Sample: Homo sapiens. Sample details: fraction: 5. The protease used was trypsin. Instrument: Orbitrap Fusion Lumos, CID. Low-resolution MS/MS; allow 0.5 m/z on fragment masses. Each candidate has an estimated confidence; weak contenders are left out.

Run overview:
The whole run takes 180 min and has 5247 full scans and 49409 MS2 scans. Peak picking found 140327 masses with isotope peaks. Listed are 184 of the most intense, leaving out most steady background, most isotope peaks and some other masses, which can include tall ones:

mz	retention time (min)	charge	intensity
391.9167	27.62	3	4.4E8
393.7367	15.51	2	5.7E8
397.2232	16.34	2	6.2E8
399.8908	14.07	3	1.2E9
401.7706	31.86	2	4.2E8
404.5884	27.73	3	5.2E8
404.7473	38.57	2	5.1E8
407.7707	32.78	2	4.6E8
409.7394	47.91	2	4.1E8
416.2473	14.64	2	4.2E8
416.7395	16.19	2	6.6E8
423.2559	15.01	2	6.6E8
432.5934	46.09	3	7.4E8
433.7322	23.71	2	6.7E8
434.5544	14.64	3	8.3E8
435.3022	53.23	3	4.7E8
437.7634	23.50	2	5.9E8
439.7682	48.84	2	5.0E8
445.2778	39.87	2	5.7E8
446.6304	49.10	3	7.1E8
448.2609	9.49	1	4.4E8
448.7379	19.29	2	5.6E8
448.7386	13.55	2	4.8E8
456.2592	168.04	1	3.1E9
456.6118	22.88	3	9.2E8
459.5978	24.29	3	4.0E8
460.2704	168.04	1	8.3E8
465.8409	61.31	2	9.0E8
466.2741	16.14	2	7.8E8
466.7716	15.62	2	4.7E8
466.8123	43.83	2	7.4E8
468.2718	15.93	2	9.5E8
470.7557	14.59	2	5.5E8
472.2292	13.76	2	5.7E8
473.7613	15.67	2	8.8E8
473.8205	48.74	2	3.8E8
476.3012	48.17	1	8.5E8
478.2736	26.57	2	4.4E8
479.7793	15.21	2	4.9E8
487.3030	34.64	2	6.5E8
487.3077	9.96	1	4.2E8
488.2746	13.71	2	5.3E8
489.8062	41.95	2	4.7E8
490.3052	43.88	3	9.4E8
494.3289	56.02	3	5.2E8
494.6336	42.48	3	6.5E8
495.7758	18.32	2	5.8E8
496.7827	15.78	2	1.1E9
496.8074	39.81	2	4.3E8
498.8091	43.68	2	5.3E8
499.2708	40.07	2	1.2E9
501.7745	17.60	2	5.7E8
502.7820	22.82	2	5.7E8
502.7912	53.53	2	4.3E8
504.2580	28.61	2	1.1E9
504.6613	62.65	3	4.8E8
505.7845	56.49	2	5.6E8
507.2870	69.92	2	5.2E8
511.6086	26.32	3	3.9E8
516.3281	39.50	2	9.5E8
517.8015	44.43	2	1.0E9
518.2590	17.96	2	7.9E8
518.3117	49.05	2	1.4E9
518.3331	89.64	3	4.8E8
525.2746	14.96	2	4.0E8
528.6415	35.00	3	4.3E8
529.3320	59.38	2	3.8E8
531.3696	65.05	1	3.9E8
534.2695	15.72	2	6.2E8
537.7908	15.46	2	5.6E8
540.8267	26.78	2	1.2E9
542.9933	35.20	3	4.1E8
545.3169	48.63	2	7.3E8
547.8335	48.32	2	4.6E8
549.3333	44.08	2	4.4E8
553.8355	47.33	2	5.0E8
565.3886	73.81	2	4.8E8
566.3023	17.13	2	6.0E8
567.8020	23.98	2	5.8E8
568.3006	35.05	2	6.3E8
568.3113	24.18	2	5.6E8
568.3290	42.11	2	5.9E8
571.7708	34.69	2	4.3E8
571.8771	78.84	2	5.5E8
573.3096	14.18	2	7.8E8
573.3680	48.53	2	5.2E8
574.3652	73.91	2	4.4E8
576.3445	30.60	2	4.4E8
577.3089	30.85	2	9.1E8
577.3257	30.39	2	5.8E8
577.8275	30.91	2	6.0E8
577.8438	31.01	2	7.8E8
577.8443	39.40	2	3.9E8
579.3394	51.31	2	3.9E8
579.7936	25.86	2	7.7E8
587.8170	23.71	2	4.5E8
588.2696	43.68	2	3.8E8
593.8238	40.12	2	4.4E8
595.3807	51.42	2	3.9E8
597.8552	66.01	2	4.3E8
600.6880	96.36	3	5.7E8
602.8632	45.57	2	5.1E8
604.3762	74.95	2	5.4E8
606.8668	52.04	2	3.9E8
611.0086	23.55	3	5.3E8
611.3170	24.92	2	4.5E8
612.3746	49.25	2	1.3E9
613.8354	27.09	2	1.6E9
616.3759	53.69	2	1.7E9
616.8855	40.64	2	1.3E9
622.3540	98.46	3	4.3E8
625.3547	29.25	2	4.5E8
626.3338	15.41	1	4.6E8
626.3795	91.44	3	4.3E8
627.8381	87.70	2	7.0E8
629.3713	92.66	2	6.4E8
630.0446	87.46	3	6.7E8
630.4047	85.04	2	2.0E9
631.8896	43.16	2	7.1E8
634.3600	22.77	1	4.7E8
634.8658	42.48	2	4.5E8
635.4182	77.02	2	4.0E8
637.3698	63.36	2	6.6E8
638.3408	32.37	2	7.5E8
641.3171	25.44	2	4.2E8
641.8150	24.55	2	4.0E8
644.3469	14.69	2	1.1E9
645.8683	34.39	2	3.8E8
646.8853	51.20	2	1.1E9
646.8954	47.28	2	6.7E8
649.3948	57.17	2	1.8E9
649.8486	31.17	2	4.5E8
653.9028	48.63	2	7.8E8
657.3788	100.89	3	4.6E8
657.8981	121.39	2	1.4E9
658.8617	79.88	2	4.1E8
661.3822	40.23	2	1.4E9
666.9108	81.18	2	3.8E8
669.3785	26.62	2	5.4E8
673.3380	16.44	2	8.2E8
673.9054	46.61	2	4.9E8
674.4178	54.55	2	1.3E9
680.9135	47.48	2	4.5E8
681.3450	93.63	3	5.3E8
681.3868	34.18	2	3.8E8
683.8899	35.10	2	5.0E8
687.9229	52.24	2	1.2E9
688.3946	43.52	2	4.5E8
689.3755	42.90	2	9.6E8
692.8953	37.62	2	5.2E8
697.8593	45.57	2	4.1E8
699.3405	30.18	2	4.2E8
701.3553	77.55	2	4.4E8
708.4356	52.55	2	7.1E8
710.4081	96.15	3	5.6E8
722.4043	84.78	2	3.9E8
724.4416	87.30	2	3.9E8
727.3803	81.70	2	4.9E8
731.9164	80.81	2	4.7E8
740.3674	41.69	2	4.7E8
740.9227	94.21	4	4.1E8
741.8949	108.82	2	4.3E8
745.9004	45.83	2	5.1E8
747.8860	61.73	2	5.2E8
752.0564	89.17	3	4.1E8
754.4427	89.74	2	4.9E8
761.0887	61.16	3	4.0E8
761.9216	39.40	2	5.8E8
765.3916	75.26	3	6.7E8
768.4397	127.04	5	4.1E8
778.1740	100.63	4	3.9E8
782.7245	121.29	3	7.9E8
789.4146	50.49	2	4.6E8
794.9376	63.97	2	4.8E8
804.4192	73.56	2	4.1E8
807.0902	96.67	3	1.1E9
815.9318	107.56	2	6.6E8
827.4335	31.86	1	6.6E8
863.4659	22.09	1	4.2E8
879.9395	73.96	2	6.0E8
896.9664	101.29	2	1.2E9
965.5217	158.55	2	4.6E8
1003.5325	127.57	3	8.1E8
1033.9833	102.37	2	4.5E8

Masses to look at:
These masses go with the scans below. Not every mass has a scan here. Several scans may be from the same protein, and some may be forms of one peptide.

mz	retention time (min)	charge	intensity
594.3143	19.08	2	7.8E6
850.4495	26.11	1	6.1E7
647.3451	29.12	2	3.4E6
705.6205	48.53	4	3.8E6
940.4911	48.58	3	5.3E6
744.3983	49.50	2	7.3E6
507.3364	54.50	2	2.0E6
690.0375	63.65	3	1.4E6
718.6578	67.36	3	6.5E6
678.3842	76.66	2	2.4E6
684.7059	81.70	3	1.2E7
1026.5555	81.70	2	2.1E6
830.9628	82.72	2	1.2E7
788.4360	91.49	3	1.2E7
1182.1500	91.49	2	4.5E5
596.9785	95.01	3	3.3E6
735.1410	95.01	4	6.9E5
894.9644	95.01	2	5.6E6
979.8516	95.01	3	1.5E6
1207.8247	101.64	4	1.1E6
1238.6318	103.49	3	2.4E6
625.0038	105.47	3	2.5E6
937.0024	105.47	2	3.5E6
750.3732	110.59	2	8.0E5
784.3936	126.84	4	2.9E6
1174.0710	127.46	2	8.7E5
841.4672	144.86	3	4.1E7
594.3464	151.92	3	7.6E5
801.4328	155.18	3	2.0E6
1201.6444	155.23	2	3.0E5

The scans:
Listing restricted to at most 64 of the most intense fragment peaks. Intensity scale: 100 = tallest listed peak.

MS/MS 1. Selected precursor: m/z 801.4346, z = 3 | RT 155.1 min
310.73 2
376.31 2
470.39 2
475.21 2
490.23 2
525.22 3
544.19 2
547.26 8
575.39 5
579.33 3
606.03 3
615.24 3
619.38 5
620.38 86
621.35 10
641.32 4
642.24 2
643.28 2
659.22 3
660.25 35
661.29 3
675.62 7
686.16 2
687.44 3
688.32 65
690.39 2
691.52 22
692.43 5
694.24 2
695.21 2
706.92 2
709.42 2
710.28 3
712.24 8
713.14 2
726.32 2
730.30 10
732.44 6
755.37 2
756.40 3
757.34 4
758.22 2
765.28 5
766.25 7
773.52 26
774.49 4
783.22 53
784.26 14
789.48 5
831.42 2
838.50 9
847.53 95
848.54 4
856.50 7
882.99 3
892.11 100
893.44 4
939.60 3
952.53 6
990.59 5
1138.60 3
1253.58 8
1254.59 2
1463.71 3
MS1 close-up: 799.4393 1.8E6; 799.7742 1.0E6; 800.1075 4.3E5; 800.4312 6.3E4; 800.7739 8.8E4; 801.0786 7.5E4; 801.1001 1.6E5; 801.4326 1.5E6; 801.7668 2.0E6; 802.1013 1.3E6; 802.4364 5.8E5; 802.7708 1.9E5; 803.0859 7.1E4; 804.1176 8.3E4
Proposed peptides:
* [+229.1629]-YWPLYGEDPITFAPFK[+229.1629] - very strong, 99%
Protein: Tyrosine-protein phosphatase non-receptor type 12 (PTPN12, Q05209)
Explained peaks:
ion	m/z
y1	376.31
y3	620.38
y4	691.52
y5	838.50
y6	939.60
y6^2	470.39
y8^2	575.39
b2	579.33
b4	789.48
b5	952.53
b7	1138.60
b8	1253.58
b10	1463.71
b10^2	732.44
b11^2	783.22
b12^2	856.50
b13^2	892.11
y10-H2O^2	688.32
b12-H2O^2	847.53
b13-H2O^2	882.99
y3 13C	621.35
y4 13C	692.43
b8 13C	1254.59

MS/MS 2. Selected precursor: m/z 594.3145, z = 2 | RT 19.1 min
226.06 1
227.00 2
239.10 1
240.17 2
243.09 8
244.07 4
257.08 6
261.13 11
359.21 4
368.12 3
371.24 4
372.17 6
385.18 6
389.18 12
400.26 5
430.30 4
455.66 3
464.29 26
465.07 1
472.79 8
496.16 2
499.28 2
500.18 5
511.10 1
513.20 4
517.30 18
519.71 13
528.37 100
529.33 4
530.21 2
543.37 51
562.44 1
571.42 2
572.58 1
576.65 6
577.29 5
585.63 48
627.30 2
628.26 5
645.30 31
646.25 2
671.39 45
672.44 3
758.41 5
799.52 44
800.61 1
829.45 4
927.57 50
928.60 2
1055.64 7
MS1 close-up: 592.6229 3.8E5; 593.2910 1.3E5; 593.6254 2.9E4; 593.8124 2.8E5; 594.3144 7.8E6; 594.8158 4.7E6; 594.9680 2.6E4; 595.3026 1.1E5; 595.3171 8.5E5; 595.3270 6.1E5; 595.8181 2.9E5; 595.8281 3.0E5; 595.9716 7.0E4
Proposed peptides:
* [+229.1629]-EAIQQQQN - very strong, 99%
Protein: Tight junction protein 1 (TJP1, Q07157)
Explained peaks:
ion	m/z
y2	261.13
y3	389.18
y4	517.30
y5	645.30
y6	758.41
y7	829.45
b1	359.21
b2	430.30
b3	543.37
b4	671.39
b5	799.52
b6	927.57
b7	1055.64
y2-H2O	243.09
y3-H2O	371.24
y3-NH3	372.17
y4-H2O	499.28
y4-NH3	500.18
y5-NH3	628.26
precursor-H2O^2	585.63
y5 13C	646.25
b4 13C	672.44
b5 13C	800.61
b6 13C	928.60

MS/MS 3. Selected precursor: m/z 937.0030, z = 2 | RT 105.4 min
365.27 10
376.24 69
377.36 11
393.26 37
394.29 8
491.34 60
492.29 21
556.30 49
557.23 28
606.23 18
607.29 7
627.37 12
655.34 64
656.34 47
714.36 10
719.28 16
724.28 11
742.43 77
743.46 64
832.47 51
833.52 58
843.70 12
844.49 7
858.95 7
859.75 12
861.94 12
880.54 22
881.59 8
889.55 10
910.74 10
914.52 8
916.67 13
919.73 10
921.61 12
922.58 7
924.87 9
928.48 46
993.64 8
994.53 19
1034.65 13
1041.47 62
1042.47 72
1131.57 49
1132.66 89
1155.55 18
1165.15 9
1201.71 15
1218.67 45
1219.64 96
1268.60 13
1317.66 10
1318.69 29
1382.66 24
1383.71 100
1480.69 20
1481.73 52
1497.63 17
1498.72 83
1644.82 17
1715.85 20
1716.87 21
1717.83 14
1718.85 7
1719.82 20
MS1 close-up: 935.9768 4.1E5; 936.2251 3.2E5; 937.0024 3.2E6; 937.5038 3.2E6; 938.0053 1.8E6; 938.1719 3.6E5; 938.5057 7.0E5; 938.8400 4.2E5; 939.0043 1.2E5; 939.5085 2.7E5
Proposed peptides:
* [+229.1629]-YYVSPSDLLDDK[+229.1629] - very strong, 99%
Protein: Mediator of RNA polymerase II transcription subunit 1 (MED1, Q15648)
Explained peaks:
ion	m/z
y1	376.24
y2	491.34
y3	606.23
y4	719.28
y5	832.47
y7	1034.65
y8	1131.57
y9	1218.67
y10	1317.66
y11	1480.69
b1	393.26
b2	556.30
b3	655.34
b4	742.43
b7	1041.47
b10	1382.66
b11	1497.63
b4-H2O	724.28
a1	365.27
a3	627.37
a4	714.36
y1 13C	377.36
b1 13C	394.29
y2 13C	492.29
y3 13C	607.29

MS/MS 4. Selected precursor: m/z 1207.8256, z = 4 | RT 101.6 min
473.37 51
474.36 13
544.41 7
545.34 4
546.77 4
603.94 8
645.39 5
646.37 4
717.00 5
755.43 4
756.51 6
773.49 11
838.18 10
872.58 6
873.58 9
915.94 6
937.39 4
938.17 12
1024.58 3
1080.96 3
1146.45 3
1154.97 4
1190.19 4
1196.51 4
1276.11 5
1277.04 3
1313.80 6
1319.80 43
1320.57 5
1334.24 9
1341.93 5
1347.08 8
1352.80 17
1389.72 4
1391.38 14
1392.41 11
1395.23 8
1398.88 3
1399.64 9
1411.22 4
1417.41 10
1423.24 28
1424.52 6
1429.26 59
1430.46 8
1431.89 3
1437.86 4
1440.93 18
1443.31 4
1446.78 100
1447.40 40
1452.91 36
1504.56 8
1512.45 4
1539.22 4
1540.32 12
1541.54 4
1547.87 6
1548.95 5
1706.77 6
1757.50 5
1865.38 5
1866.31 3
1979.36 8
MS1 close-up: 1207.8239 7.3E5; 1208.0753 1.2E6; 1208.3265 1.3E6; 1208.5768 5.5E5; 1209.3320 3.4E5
Proposed peptides:
* [+229.1629]-EFEVK[+229.1629]DPELEAQGDDMVC[+57.0215]DDPEAGEM[+15.9949]TSENLVQTAPK[+229.1629] isolated at M+1 - moderate, 65%
* [+229.1629]-EFEVK[+229.1629]DPELEAQGDDM[+15.9949]VC[+57.0215]DDPEAGEMTSENLVQTAPK[+229.1629] isolated at M+1 - very weak, 25%
The doubt is over which residue is modified.
Protein: ATP-dependent RNA helicase DDX24 (DDX24, Q9GZR7)
Explained peaks (top candidate):
ion	m/z
y2	473.37
y3	544.41
y4	645.39
y5	773.49
y6	872.58
y22^2	1334.24
b6^2	603.94
b8^2	717.00
b10^2	838.18
b11^2	873.58
b18^2	1276.11
b20^2	1391.38
b22^2	1504.56
y5-H2O	755.43
y5-NH3	756.51
y11-H2O	1398.88
y11-NH3	1399.64
y2 13C	474.36

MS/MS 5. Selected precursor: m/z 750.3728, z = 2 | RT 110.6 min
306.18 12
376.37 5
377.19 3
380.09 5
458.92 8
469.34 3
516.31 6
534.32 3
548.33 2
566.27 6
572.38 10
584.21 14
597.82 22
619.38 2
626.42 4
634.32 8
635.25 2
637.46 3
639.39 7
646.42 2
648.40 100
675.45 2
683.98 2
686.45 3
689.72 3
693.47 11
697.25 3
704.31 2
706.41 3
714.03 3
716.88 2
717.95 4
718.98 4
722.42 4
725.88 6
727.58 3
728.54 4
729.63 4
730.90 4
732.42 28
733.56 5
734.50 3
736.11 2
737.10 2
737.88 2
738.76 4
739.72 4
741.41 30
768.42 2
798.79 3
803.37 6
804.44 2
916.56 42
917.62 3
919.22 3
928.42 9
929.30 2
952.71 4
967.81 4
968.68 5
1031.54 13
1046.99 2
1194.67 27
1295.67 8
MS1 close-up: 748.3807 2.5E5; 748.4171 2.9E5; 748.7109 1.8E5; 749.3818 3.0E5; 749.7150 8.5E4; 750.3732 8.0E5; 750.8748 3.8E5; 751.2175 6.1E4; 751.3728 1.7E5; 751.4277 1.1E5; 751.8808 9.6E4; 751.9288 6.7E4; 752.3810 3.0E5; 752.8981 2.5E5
Proposed peptides:
* [+229.1629]-TGAIC[+57.0215]AIDYTW - very strong, 99%
Protein: Tyrosine-protein phosphatase non-receptor type 12 (PTPN12, Q05209)
Explained peaks:
ion	m/z
y2	306.18
y3	469.34
y4	584.21
y5	697.25
y6	768.42
y7	928.42
b4	572.38
b5	732.42
b6	803.37
b7	916.56
b8	1031.54
b9	1194.67
b10	1295.67
y4-H2O	566.27
precursor-H2O^2	741.41
b5 13C	733.56
b6 13C	804.44
b7 13C	917.62
y7 13C	929.30

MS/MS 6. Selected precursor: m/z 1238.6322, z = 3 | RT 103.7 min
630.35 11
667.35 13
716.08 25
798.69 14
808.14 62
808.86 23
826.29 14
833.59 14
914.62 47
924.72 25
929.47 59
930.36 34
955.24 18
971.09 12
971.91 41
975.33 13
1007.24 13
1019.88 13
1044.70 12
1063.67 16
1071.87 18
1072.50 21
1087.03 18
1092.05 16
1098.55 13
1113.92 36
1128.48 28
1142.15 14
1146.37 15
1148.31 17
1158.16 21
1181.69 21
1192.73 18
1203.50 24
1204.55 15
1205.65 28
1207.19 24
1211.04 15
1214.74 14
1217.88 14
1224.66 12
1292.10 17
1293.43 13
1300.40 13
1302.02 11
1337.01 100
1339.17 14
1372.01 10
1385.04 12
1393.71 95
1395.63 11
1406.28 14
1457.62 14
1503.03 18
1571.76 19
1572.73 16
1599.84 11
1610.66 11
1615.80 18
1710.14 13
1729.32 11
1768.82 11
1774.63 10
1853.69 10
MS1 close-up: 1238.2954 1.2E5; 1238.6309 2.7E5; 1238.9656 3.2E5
Proposed peptides:
* [+229.1629]-SPGK[+229.1629]AEAESDALPDDTVIESEALPSDIAAEAR isolated at M+1 - strong, 90%
Protein: ATP-dependent RNA helicase DDX24 (DDX24, Q9GZR7)
Explained peaks:
ion	m/z
y6	630.35
y9	929.47
y15	1571.76
y22^2	1142.15
b10^2	716.08
b12^2	808.14
b15^2	971.91
b17^2	1071.87
b18^2	1128.48
b19^2	1192.73
y12-H2O	1224.66
y9 13C	930.36
y15 13C	1572.73

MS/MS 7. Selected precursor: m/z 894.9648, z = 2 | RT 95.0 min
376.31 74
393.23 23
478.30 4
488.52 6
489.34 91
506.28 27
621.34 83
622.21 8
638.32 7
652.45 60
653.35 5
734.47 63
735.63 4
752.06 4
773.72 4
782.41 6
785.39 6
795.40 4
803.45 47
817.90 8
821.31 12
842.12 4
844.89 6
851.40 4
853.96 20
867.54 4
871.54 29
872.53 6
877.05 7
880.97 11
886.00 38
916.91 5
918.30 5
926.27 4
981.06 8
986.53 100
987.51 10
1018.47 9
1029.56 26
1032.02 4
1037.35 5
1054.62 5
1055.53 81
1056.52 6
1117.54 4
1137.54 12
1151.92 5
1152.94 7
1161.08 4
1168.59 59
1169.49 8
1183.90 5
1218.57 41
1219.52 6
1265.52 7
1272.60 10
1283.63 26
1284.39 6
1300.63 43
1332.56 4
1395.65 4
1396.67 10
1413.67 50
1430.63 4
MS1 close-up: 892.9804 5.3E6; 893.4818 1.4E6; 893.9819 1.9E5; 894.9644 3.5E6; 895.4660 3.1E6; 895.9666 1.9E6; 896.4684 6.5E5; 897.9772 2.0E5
Proposed peptides:
* [+229.1629]-YLDLHDC[+47.9847]YLK[+229.1629] - strong, 90%
Protein: Splicing factor 3A subunit 3 (SF3A3, Q12874)
Explained peaks:
ion	m/z
y1	376.31
y2	489.34
y3	652.45
y4	803.45
y6	1055.53
y7	1168.59
y8	1283.63
y9	1396.67
b1	393.23
b2	506.28
b3	621.34
b4	734.47
b5	871.54
b6	986.53
b7	1137.54
b8	1300.63
b9	1413.67
y4-H2O	785.39
y8-H2O	1265.52
b9-H2O	1395.65
a2	478.30
a8	1272.60
precursor-H2O^2	886.00
b3 13C	622.21
y3 13C	653.35
b4 13C	735.63
b5 13C	872.53
b6 13C	987.51
y6 13C	1056.52
y7 13C	1169.49

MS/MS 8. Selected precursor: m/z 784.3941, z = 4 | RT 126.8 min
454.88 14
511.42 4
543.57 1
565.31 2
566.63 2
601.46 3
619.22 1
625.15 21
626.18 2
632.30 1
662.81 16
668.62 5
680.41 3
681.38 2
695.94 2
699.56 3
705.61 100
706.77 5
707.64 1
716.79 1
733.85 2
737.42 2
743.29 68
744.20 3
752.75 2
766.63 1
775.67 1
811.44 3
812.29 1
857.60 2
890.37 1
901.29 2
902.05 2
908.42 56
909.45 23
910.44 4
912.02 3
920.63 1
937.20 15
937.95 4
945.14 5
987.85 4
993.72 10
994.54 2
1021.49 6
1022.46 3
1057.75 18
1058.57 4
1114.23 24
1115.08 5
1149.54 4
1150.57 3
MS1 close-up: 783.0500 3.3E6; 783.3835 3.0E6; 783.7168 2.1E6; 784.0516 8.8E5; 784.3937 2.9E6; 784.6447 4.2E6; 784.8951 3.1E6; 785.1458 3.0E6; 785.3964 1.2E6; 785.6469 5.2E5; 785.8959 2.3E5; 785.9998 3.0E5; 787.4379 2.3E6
Proposed peptides:
* [+229.1629]-DQHDTFFLRDPAEALQLPMDYVQR - very strong, 99%
Protein: Phenylalanine--tRNA ligase alpha subunit (FARSA, Q9Y285)
Explained peaks:
ion	m/z
y5	680.41
y6	811.44
y7	908.42
y7^2	454.88
y8	1021.49
y8^2	511.42
y9	1149.54
b14^2	937.20
b14^3	625.15
b15^2	993.72
b15^3	662.81
b16^2	1057.75
b16^3	705.61
b17^2	1114.23
b17^3	743.29
y5 13C	681.38
y6 13C	812.29
y7 13C	909.45
y8 13C	1022.46
y9 13C	1150.57

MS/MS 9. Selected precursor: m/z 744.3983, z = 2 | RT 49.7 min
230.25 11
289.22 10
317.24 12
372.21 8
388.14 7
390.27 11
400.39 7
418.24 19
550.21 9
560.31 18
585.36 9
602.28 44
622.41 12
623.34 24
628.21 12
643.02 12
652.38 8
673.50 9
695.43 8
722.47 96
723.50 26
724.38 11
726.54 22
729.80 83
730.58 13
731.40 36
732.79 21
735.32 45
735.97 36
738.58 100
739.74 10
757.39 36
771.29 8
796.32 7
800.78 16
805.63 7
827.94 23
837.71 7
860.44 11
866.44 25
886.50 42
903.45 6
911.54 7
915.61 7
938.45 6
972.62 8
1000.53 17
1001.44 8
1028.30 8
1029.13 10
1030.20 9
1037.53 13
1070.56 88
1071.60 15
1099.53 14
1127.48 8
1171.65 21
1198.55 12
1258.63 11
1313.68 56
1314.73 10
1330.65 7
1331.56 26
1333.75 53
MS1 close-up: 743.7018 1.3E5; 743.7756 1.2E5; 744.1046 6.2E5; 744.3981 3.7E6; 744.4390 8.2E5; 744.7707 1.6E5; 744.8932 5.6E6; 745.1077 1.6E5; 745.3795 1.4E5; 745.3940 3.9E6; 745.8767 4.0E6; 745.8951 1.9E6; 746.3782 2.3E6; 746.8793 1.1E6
Proposed peptides:
* [+229.1629]-STPLEENVVDR - very strong, 99%
Protein: Mitotic interactor and substrate of PLK1 (MISP, Q8IVT2)
Explained peaks:
ion	m/z
y5	602.28
y6	731.40
y7	860.44
y9	1070.56
y10	1171.65
b1	317.24
b2	418.24
b5	757.39
b6	886.50
b7	1000.53
b8	1099.53
b9	1198.55
b10	1313.68
y3-NH3	372.21
y5-NH3	585.36
b2-H2O	400.39
a1	289.22
a2	390.27
a7	972.62
precursor-H2O^2	735.32
b7 13C	1001.44
y9 13C	1071.60
b10 13C	1314.73

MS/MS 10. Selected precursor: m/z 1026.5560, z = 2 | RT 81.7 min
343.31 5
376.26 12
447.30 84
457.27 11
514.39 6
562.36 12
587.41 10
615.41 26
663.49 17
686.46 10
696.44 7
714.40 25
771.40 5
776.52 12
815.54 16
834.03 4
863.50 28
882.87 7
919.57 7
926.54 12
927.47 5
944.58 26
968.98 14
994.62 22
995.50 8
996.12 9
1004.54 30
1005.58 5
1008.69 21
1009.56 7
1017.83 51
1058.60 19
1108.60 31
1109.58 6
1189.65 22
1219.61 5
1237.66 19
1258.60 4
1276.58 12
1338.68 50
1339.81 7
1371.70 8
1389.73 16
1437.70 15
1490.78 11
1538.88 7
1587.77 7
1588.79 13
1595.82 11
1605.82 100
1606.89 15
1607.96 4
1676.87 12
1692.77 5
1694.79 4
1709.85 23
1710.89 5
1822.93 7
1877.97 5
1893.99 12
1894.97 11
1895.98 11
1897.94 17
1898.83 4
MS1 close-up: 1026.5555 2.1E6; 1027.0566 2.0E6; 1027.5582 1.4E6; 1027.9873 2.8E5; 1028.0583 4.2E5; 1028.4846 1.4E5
Proposed peptides:
* [+229.1629]-INGTVTENMSLTDAK[+229.1629] - very strong, 99%
Protein: Tight junction protein 1 (TJP1, Q07157)
Explained peaks:
ion	m/z
y1	376.26
y2	447.30
y3	562.36
y4	663.49
y5	776.52
y6	863.50
y7	994.62
y8	1108.60
y9	1237.66
y10	1338.68
y11	1437.70
y12	1538.88
y13	1595.82
y14	1709.85
b1	343.31
b2	457.27
b3	514.39
b4	615.41
b5	714.40
b6	815.54
b7	944.58
b8	1058.60
b9	1189.65
b10	1276.58
b11	1389.73
b12	1490.78
b13	1605.82
b14	1676.87
y9-H2O	1219.61
y14-NH3	1692.77
b5-H2O	696.44
b7-H2O	926.54
b10-H2O	1258.60
b11-H2O	1371.70
b13-H2O	1587.77
b13-NH3	1588.79
a4	587.41
a5	686.46
precursor-H2O^2	1017.83
y7 13C	995.50
y8 13C	1109.58
y10 13C	1339.81
b13 13C	1606.89
y14 13C	1710.89

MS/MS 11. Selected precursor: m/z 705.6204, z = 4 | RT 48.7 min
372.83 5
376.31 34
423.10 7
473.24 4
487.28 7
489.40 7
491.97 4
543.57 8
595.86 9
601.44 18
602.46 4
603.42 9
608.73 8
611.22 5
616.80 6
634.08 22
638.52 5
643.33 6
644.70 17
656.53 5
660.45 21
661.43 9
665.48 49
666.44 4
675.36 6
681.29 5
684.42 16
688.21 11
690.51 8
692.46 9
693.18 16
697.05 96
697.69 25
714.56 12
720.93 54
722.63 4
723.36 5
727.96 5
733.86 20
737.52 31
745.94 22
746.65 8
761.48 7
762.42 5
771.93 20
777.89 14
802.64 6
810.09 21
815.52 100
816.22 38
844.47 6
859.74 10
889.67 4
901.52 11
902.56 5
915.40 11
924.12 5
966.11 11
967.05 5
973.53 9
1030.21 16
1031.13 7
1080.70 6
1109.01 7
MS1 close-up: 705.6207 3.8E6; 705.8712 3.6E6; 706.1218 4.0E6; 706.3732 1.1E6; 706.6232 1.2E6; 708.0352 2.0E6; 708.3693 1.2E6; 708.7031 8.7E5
Proposed peptides:
* [+229.1629]-QNENEEENLDK[+229.1629]EQTGNLK[+229.1629] - very strong, 99%
Protein: ATP-dependent RNA helicase DDX24 (DDX24, Q9GZR7)
Explained peaks:
ion	m/z
y1	376.31
y2	489.40
y3	603.42
y4	660.45
y5	761.48
y6	889.67
y9^2	745.94
y10^2	802.64
y11^2	859.74
y12^2	924.12
b3	601.44
b5	844.47
b6	973.53
b9^2	665.48
b11^2	901.52
b12^2	966.11
b13^2	1030.21
b14^2	1080.70
b15^2	1109.01
b3 13C	602.46
y4 13C	661.43
y5 13C	762.42

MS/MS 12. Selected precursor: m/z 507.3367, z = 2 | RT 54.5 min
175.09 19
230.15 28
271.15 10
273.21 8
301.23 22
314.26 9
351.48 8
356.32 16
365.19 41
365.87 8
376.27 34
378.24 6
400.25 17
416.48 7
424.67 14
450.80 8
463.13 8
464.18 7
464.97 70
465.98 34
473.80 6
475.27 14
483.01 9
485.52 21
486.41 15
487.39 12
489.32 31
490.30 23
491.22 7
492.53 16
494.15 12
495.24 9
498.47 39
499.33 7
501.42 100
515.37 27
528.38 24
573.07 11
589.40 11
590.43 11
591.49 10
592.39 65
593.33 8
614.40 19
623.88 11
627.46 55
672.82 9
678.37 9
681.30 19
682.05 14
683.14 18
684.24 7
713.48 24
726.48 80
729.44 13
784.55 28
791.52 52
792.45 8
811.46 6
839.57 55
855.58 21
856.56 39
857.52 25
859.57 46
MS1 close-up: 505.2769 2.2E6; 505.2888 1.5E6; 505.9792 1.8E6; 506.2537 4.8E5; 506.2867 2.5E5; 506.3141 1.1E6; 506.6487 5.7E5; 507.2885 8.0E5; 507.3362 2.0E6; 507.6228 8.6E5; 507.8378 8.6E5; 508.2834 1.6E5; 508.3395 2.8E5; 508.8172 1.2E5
Proposed peptides:
* [+229.1629]-AVQVVLR - very strong, 99%
Protein: E3 SUMO-protein ligase PIAS4 (PIAS4, Q8N2W9)
Explained peaks:
ion	m/z
y1	175.09
y5	614.40
y6	713.48
b1	301.23
b2	400.25
b3	528.38
b4	627.46
b5	726.48
b6	839.57
y2-NH3	271.15
a1	273.21
precursor-H2O^2	498.47

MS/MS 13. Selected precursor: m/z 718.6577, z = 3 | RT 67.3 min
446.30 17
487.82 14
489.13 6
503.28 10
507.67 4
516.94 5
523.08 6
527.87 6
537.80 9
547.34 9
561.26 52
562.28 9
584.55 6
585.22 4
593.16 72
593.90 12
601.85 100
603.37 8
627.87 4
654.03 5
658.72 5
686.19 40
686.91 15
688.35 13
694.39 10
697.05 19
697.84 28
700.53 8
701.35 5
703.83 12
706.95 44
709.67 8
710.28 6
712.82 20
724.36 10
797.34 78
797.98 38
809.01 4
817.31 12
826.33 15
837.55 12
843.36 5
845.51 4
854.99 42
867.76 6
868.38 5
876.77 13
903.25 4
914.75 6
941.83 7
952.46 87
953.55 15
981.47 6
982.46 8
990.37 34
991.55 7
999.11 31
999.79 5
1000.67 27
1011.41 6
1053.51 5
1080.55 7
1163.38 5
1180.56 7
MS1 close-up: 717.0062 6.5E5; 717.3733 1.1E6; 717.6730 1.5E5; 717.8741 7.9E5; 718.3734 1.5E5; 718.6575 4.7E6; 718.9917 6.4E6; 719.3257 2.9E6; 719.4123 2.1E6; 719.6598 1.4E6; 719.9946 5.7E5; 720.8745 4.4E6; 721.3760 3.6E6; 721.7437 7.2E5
Proposed peptides:
* [+229.1629]-TDDYLDQPC[+57.0215]YETINR with a sodium ion in place of a proton (+21.982 Da) (unlocalised) - strong, 90%
Protein: Rab GDP dissociation inhibitor beta (GDI2, P50395)
Explained peaks:
ion	m/z
y4	503.28
y6	817.31
y7^2	489.13
y8^2	537.80
y9^2	601.85
y12^2	797.34
y13^2	854.99
b2	446.30
b3	561.26
b4	724.36
b5	837.55
b6	952.46
b7	1080.55
b11^2	826.33
b12^2	876.77
b14^2	990.37
y11-H2O^2	706.95
b14-H2O^2	981.47
precursor-H2O^3	712.82
b3 13C	562.28
b6 13C	953.55

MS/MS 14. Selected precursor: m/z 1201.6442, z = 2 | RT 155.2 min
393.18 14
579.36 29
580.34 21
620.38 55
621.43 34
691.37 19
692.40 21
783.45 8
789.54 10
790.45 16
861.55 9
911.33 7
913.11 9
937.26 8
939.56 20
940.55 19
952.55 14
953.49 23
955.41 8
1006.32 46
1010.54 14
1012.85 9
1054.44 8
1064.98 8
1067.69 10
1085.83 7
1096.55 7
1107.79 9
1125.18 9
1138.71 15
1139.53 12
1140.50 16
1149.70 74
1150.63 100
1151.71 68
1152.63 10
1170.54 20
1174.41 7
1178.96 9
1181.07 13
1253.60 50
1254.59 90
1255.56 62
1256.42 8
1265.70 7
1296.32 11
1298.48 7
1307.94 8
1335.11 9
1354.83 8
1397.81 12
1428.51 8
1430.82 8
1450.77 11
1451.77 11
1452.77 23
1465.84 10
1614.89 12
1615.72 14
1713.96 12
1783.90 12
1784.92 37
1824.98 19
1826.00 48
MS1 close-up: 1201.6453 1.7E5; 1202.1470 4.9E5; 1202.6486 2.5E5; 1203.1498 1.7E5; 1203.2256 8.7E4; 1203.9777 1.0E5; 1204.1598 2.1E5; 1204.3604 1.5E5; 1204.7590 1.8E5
The same neutral mass as scan 1, in a different charge state and at about the same time. Shared peaks include that scan's b2, b4, b5, b7, b8, y3, y4 and y6.
Proposed peptides:
* [+229.1629]-YWPLYGEDPITFAPFK[+229.1629] - very strong, 99%
Protein: Tyrosine-protein phosphatase non-receptor type 12 (PTPN12, Q05209)
Explained peaks:
ion	m/z
y3	620.38
y4	691.37
y6	939.56
y8	1149.70
y11	1450.77
b1	393.18
b2	579.36
b4	789.54
b5	952.55
b7	1138.71
b8	1253.60
b7 13C	1139.53
y11 13C	1451.77

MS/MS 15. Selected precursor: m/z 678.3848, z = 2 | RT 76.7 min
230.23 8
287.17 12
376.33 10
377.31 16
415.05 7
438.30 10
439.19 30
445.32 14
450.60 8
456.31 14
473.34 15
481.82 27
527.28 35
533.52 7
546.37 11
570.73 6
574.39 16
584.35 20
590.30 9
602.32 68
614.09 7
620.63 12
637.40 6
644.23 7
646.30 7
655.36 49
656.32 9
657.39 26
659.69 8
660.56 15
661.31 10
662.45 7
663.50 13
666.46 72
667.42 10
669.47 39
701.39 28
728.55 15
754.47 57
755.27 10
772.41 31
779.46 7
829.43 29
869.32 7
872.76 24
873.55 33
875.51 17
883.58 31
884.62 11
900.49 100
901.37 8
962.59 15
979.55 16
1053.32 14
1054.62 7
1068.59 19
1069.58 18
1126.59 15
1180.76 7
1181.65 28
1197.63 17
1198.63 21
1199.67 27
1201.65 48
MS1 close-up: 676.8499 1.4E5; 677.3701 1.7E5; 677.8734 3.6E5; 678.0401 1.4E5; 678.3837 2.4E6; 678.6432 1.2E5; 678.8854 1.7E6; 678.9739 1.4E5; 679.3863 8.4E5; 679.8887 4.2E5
Proposed peptides:
* [+229.1629]-GWEVAGAPALR - very strong, 99%
Protein: Mitotic interactor and substrate of PLK1 (MISP, Q8IVT2)
Explained peaks:
ion	m/z
y4	456.31
y5	527.28
y7	655.36
y8	754.47
y9	883.58
y10	1069.58
b1	287.17
b2	473.34
b3	602.32
b4	701.39
b5	772.41
b6	829.43
b7	900.49
b9	1068.59
b10	1181.65
y4-H2O	438.30
y4-NH3	439.19
y7-H2O	637.40
b8-H2O	979.55
a2	445.32
a3	574.39
y6 or b3-H2O	584.35
precursor-H2O^2	669.47
y7 13C	656.32
y8 13C	755.27
y9 13C	884.62
b7 13C	901.37

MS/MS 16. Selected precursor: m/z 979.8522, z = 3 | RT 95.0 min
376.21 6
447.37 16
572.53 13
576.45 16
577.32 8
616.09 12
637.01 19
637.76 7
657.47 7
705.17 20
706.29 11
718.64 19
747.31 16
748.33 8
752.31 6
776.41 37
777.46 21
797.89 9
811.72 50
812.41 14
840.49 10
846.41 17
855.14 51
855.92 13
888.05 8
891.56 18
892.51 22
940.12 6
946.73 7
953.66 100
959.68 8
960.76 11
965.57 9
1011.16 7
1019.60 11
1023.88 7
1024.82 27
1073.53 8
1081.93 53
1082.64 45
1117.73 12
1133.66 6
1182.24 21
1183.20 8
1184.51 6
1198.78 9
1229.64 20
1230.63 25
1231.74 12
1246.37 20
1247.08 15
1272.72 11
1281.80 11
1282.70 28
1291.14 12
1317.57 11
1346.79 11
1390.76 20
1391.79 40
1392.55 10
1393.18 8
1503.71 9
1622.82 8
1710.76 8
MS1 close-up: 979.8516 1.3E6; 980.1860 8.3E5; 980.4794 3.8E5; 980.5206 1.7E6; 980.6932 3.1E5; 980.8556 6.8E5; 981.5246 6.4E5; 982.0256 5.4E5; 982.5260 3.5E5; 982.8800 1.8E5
Proposed peptides:
* [+229.1629]-QWLK[+229.1629]EEYGESPLQDAEEAK[+229.1629] - very strong, 99%
Protein: Dual specificity protein phosphatase 22 (DUSP22, Q9NRW4)
Explained peaks:
ion	m/z
y1	376.21
y2	447.37
y3	576.45
y4	705.17
y5	776.41
y6	891.56
y7	1019.60
y9	1229.64
y12^2	752.31
y18^2	1291.14
b3	657.47
b5^2	572.53
b6	1272.72
b6^2	637.01
b7^2	718.64
b8^2	747.31
b9^2	811.72
b10^2	855.14
b13^2	1023.88
b14^2	1081.93
b17^2	1246.37
y15-H2O^2	953.66
b10-NH3^2 or b10-H2O^2	846.41
b18^2 or y18-H2O^2	1281.80
y3 13C	577.32
y4 13C	706.29
y5 13C	777.46

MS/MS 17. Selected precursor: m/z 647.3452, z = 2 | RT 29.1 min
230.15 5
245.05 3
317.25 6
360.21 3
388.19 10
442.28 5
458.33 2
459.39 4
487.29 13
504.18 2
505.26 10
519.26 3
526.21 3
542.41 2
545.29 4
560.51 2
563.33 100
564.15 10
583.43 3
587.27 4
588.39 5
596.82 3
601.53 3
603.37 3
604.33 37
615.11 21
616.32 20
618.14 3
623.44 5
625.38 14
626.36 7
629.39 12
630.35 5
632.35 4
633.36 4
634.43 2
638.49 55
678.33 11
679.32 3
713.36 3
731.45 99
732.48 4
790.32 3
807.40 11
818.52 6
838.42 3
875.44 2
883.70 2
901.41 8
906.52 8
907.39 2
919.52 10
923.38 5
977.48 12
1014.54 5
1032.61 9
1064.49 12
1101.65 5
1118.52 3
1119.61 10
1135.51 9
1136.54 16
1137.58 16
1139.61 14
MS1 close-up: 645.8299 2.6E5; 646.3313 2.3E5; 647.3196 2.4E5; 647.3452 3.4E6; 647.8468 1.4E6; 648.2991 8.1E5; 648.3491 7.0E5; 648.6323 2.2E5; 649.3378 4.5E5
Proposed peptides:
* [+229.1629]-SAVEDSTLSR - very strong, 99%
Protein: U7 snRNA-associated Sm-like protein LSm11 (LSM11, P83369)
Explained peaks:
ion	m/z
y5	563.33
y6	678.33
y7	807.40
y8	906.52
y9	977.48
b1	317.25
b2	388.19
b3	487.29
b4	616.32
b5	731.45
b6	818.52
b7	919.52
b8	1032.61
b9	1119.61
y2-NH3	245.05
y4-H2O	458.33
y5-H2O	545.29
y7-NH3	790.32
b5-H2O	713.36
b7-H2O	901.41
b8-H2O	1014.54
b9-H2O	1101.65
a2	360.21
a4	588.39
precursor-H2O^2	638.49
y5 13C	564.15
y6 13C	679.32
b5 13C	732.48
y8 13C	907.39

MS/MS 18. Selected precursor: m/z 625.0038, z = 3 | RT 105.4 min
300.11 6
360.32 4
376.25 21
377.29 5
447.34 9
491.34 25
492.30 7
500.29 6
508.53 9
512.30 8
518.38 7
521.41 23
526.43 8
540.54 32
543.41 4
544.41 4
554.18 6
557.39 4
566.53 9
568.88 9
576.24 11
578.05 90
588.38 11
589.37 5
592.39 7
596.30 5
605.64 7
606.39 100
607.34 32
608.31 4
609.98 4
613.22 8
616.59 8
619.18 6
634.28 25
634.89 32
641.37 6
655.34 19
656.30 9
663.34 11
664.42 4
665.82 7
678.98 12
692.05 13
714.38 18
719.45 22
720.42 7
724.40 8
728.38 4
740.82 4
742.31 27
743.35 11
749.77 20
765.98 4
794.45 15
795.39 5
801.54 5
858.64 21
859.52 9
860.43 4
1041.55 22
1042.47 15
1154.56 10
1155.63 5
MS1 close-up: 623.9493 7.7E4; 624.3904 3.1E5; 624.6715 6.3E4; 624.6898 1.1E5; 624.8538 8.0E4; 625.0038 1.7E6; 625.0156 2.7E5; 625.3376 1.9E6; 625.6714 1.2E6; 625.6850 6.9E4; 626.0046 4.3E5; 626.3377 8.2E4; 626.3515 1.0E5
Same neutral mass as scan 3, in a different charge state and at about the same time. Recurring here: that scan's b3, b4, b7, y1, y2, y3 and y4.
Proposed peptides:
* [+229.1629]-YYVSPSDLLDDK[+229.1629] - very strong, 99%
Protein: Mediator of RNA polymerase II transcription subunit 1 (MED1, Q15648)
Explained peaks:
ion	m/z
y1	376.25
y2	491.34
y3	606.39
y4	719.45
y4^2	360.32
y8^2	566.53
y9^2	609.98
b3	655.34
b4	742.31
b7	1041.55
b7^2	521.41
b8	1154.56
b8^2	578.05
b9^2	634.28
b10^2	692.05
b11^2	749.77
y3-H2O	588.38
y8-H2O^2	557.39
b4-H2O	724.40
b7-H2O^2	512.30
b8-H2O^2	568.88
a4	714.38
y1 13C	377.29
y2 13C	492.30
y3 13C	607.34
b3 13C	656.30
y4 13C	720.42
b4 13C	743.35
b7 13C	1042.47
b8 13C	1155.63

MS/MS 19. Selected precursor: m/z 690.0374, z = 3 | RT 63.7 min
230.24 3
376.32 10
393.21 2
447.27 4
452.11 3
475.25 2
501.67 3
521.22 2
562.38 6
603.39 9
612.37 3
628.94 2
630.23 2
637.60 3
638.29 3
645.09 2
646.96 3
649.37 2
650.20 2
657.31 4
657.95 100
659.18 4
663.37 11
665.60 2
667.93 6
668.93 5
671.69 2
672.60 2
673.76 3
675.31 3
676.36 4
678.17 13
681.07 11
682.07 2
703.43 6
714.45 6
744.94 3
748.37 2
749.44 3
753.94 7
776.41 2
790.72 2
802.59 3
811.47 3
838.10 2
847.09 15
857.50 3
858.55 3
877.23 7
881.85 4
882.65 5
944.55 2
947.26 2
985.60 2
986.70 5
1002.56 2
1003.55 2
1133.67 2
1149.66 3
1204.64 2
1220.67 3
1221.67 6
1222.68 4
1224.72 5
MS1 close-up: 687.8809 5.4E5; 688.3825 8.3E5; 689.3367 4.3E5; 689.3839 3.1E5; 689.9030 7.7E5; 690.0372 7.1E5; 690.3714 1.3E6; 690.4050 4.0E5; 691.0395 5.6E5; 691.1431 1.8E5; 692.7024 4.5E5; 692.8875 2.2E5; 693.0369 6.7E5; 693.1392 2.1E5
Relative to scan 10, this peptide measures about 15.99 Da heavier. The peaks in common include scan 10's b5, b7, y1, y2, y3 and y4.
Proposed peptides:
* [+229.1629]-INGTVTENM[+15.9949]SLTDAK[+229.1629] - strong, 90%
Protein: Tight junction protein 1 (TJP1, Q07157)
Explained peaks:
ion	m/z
y1	376.32
y2	447.27
y3	562.38
y4	663.37
y10^2	678.17
b5	714.45
b7	944.55
b9^2	603.39
b10^2	646.96
b11^2	703.43
b12^2	753.94
b13^2	811.47
b14^2	847.09
b12-H2O^2	744.94

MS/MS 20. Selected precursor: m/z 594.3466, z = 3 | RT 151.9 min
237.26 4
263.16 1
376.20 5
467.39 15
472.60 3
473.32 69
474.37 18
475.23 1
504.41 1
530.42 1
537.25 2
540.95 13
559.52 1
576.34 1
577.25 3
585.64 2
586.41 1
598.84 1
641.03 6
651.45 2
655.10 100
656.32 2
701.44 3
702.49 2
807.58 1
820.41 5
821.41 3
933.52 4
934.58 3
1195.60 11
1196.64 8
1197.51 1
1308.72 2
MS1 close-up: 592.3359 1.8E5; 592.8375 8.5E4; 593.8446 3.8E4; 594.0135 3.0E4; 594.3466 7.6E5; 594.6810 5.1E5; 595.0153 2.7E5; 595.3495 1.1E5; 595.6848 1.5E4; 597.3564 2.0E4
Proposed peptides:
* [+229.1629]-SIFDQLFDIPK[+229.1629] - very strong, 99%
Protein: Splicing factor 3A subunit 3 (SF3A3, Q12874)
Explained peaks:
ion	m/z
y1	376.20
y2	473.32
y2^2	237.26
y4	701.44
b3	577.25
b5	820.41
b6	933.52
b6^2	467.39
b7^2	540.95
b8	1195.60
b9	1308.72
b9^2	655.10
y2 13C	474.37
y4 13C	702.49
b5 13C	821.41
b8 13C	1196.64

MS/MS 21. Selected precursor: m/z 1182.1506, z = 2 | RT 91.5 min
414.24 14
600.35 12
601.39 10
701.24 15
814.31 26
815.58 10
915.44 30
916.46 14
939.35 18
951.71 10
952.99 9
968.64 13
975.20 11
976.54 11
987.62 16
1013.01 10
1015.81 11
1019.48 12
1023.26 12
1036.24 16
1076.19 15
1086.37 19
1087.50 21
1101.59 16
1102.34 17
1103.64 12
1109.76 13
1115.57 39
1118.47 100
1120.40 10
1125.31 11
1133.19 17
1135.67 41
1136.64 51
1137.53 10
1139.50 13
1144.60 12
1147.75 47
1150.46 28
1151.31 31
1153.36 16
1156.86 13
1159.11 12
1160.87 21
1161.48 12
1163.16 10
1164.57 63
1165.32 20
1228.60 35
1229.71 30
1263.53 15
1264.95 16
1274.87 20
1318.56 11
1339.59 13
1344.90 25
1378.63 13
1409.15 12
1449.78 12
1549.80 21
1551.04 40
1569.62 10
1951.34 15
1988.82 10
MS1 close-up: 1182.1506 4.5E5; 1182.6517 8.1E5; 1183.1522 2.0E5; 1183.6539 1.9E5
Proposed peptides:
* [+229.1629]-LAWTLTANQPSSQATTSK[+229.1629] - strong, 90%
Protein: Gamma-tubulin complex component 3 (TUBGCP3, Q96CW5)
Explained peaks:
ion	m/z
y9	1135.67
y10	1263.53
y13	1549.80
b2	414.24
b3	600.35
b4	701.24
b5	814.31
b6	915.44
b9	1228.60
y9-NH3	1118.47
b7-H2O	968.64
b6 13C	916.46
b9 13C	1229.71

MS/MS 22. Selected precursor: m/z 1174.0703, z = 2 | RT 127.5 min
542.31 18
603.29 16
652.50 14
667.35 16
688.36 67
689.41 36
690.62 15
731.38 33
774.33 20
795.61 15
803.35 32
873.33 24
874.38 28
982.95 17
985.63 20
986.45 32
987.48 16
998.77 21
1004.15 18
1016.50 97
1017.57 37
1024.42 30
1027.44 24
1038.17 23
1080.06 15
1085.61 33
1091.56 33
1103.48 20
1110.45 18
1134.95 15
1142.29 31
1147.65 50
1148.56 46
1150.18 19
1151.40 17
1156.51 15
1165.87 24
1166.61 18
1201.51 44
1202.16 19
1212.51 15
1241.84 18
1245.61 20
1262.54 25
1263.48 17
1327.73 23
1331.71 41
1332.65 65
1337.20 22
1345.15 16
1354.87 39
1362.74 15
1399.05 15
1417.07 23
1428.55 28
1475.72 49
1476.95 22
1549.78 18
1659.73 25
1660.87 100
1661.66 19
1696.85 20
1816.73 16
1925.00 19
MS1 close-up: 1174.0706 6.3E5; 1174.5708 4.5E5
Proposed peptides:
* [+229.1629]-DQ[+0.9840]QEAALVDMVNDGVEDLR - very weak, 30%
* [+229.1629]-DQQ[+0.9840]EAALVDMVNDGVEDLR - very weak, 25%
The doubt is over which residue is modified.
Protein: Glutathione S-transferase P (GSTP1, P09211), if the peptide is right
Explained peaks (top candidate):
ion	m/z
y6	688.36
y7	803.35
y9	1016.50
y10	1147.65
y11	1262.54
b4	731.38
b6	873.33
b7	986.45
b8	1085.61
b10	1331.71
b13	1659.73
y11-NH3	1245.61
a5	774.33
y6 13C	689.41
b7 13C	987.48
y9 13C	1017.57
y11 13C	1263.48

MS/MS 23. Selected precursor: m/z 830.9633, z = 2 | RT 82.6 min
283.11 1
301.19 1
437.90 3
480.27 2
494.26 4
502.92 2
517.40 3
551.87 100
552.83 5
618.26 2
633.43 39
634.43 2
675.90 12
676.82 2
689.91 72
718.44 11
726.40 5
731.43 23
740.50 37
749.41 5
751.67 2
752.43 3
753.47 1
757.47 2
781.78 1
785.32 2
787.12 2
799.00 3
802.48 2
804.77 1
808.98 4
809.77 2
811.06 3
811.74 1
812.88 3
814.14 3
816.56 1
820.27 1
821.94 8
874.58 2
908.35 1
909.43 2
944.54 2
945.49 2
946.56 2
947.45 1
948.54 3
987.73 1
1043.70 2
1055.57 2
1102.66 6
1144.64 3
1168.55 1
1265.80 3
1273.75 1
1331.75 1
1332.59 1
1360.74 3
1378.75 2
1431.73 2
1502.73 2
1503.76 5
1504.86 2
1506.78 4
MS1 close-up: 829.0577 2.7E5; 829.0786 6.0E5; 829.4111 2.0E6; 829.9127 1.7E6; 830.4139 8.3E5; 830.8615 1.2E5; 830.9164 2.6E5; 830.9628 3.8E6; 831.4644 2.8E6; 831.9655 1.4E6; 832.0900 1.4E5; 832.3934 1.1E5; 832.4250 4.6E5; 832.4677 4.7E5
Proposed peptides:
* [+229.1629]-ASEK[+229.1629]LDYITY - very strong, 99%
Protein: Splicing factor 3A subunit 3 (SF3A3, Q12874)
Explained peaks:
ion	m/z
y2	283.11
y7	1144.64
b1	301.19
b3	517.40
b4	874.58
b6	1102.66
b6^2	551.87
b7	1265.80
b7^2	633.43
b8^2	689.91
b9^2	740.50
b9-H2O^2	731.43
precursor-H2O^2	821.94

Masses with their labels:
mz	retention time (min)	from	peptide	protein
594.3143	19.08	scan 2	[+229.1629]-EAIQQQQN	TJP1
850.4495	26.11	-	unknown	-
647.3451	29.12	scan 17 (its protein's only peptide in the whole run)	[+229.1629]-SAVEDSTLSR	LSM11 (rests on one peptide)
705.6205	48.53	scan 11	[+229.1629]-QNENEEENLDK[+229.1629]EQTGNLK[+229.1629]	DDX24
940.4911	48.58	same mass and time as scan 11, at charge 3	[+229.1629]-QNENEEENLDK[+229.1629]EQTGNLK[+229.1629]	DDX24
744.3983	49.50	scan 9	[+229.1629]-STPLEENVVDR	MISP
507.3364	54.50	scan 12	[+229.1629]-AVQVVLR	PIAS4
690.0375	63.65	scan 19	[+229.1629]-INGTVTENM[+15.9949]SLTDAK[+229.1629]	TJP1
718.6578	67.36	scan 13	[+229.1629]-TDDYLDQPC[+57.0215]YETINR with a sodium ion in place of a proton (+21.982 Da); the site is not settled	GDI2
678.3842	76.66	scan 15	[+229.1629]-GWEVAGAPALR	MISP
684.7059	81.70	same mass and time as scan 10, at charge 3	[+229.1629]-INGTVTENMSLTDAK[+229.1629]	TJP1
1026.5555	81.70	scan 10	[+229.1629]-INGTVTENMSLTDAK[+229.1629]	TJP1
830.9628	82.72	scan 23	[+229.1629]-ASEK[+229.1629]LDYITY	SF3A3
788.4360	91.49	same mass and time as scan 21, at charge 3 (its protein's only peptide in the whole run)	[+229.1629]-LAWTLTANQPSSQATTSK[+229.1629]	TUBGCP3 (rests on one peptide)
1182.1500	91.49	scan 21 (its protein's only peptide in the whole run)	[+229.1629]-LAWTLTANQPSSQATTSK[+229.1629]	TUBGCP3 (rests on one peptide)
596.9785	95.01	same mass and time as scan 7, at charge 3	[+229.1629]-YLDLHDC[+47.9847]YLK[+229.1629]	SF3A3
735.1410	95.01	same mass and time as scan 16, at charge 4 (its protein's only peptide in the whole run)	[+229.1629]-QWLK[+229.1629]EEYGESPLQDAEEAK[+229.1629]	DUSP22 (rests on one peptide)
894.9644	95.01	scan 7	[+229.1629]-YLDLHDC[+47.9847]YLK[+229.1629]	SF3A3
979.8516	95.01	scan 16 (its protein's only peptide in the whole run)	[+229.1629]-QWLK[+229.1629]EEYGESPLQDAEEAK[+229.1629]	DUSP22 (rests on one peptide)
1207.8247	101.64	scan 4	[+229.1629]-EFEVK[+229.1629]DPELEAQGDDMVC[+57.0215]DDPEAGEM[+15.9949]TSENLVQTAPK[+229.1629] isolated at M+1 (site uncertain)	DDX24
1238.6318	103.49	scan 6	[+229.1629]-SPGK[+229.1629]AEAESDALPDDTVIESEALPSDIAAEAR isolated at M+1	DDX24
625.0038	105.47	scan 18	[+229.1629]-YYVSPSDLLDDK[+229.1629]	MED1
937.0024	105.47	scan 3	[+229.1629]-YYVSPSDLLDDK[+229.1629]	MED1
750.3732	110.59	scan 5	[+229.1629]-TGAIC[+57.0215]AIDYTW	PTPN12
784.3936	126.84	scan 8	[+229.1629]-DQHDTFFLRDPAEALQLPMDYVQR	FARSA
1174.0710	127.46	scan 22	[+229.1629]-DQ[+0.9840]QEAALVDMVNDGVEDLR (only a guess)	GSTP1, if the peptide is right
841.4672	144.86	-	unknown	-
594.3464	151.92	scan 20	[+229.1629]-SIFDQLFDIPK[+229.1629]	SF3A3
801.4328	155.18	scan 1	[+229.1629]-YWPLYGEDPITFAPFK[+229.1629]	PTPN12
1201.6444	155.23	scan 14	[+229.1629]-YWPLYGEDPITFAPFK[+229.1629]	PTPN12

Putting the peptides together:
- Scans 1, 5 and 14: 2 peptides of Tyrosine-protein phosphatase non-receptor type 12 (PTPN12, Q05209). These scans cover residues 146-161 and 238-248 of its 780 residues.
- Scans 2, 10 and 19: 2 peptides of Tight junction protein 1 (TJP1, Q07157). These scans cover residues 232-246 and 788-795 of its 1748 residues.
- Scans 4, 6 and 11: 3 peptides of ATP-dependent RNA helicase DDX24 (DDX24, Q9GZR7). These scans cover residues 117-153, 287-318 and 353-370 of its 859 residues.
- Scans 7, 20 and 23: 3 peptides of Splicing factor 3A subunit 3 (SF3A3, Q12874). These scans cover residues 139-148, 154-163 and 165-175 of its 501 residues.
- Scans 9 and 15: 2 peptides of Mitotic interactor and substrate of PLK1 (MISP, Q8IVT2). These scans cover residues 178-188 and 527-537 of its 679 residues.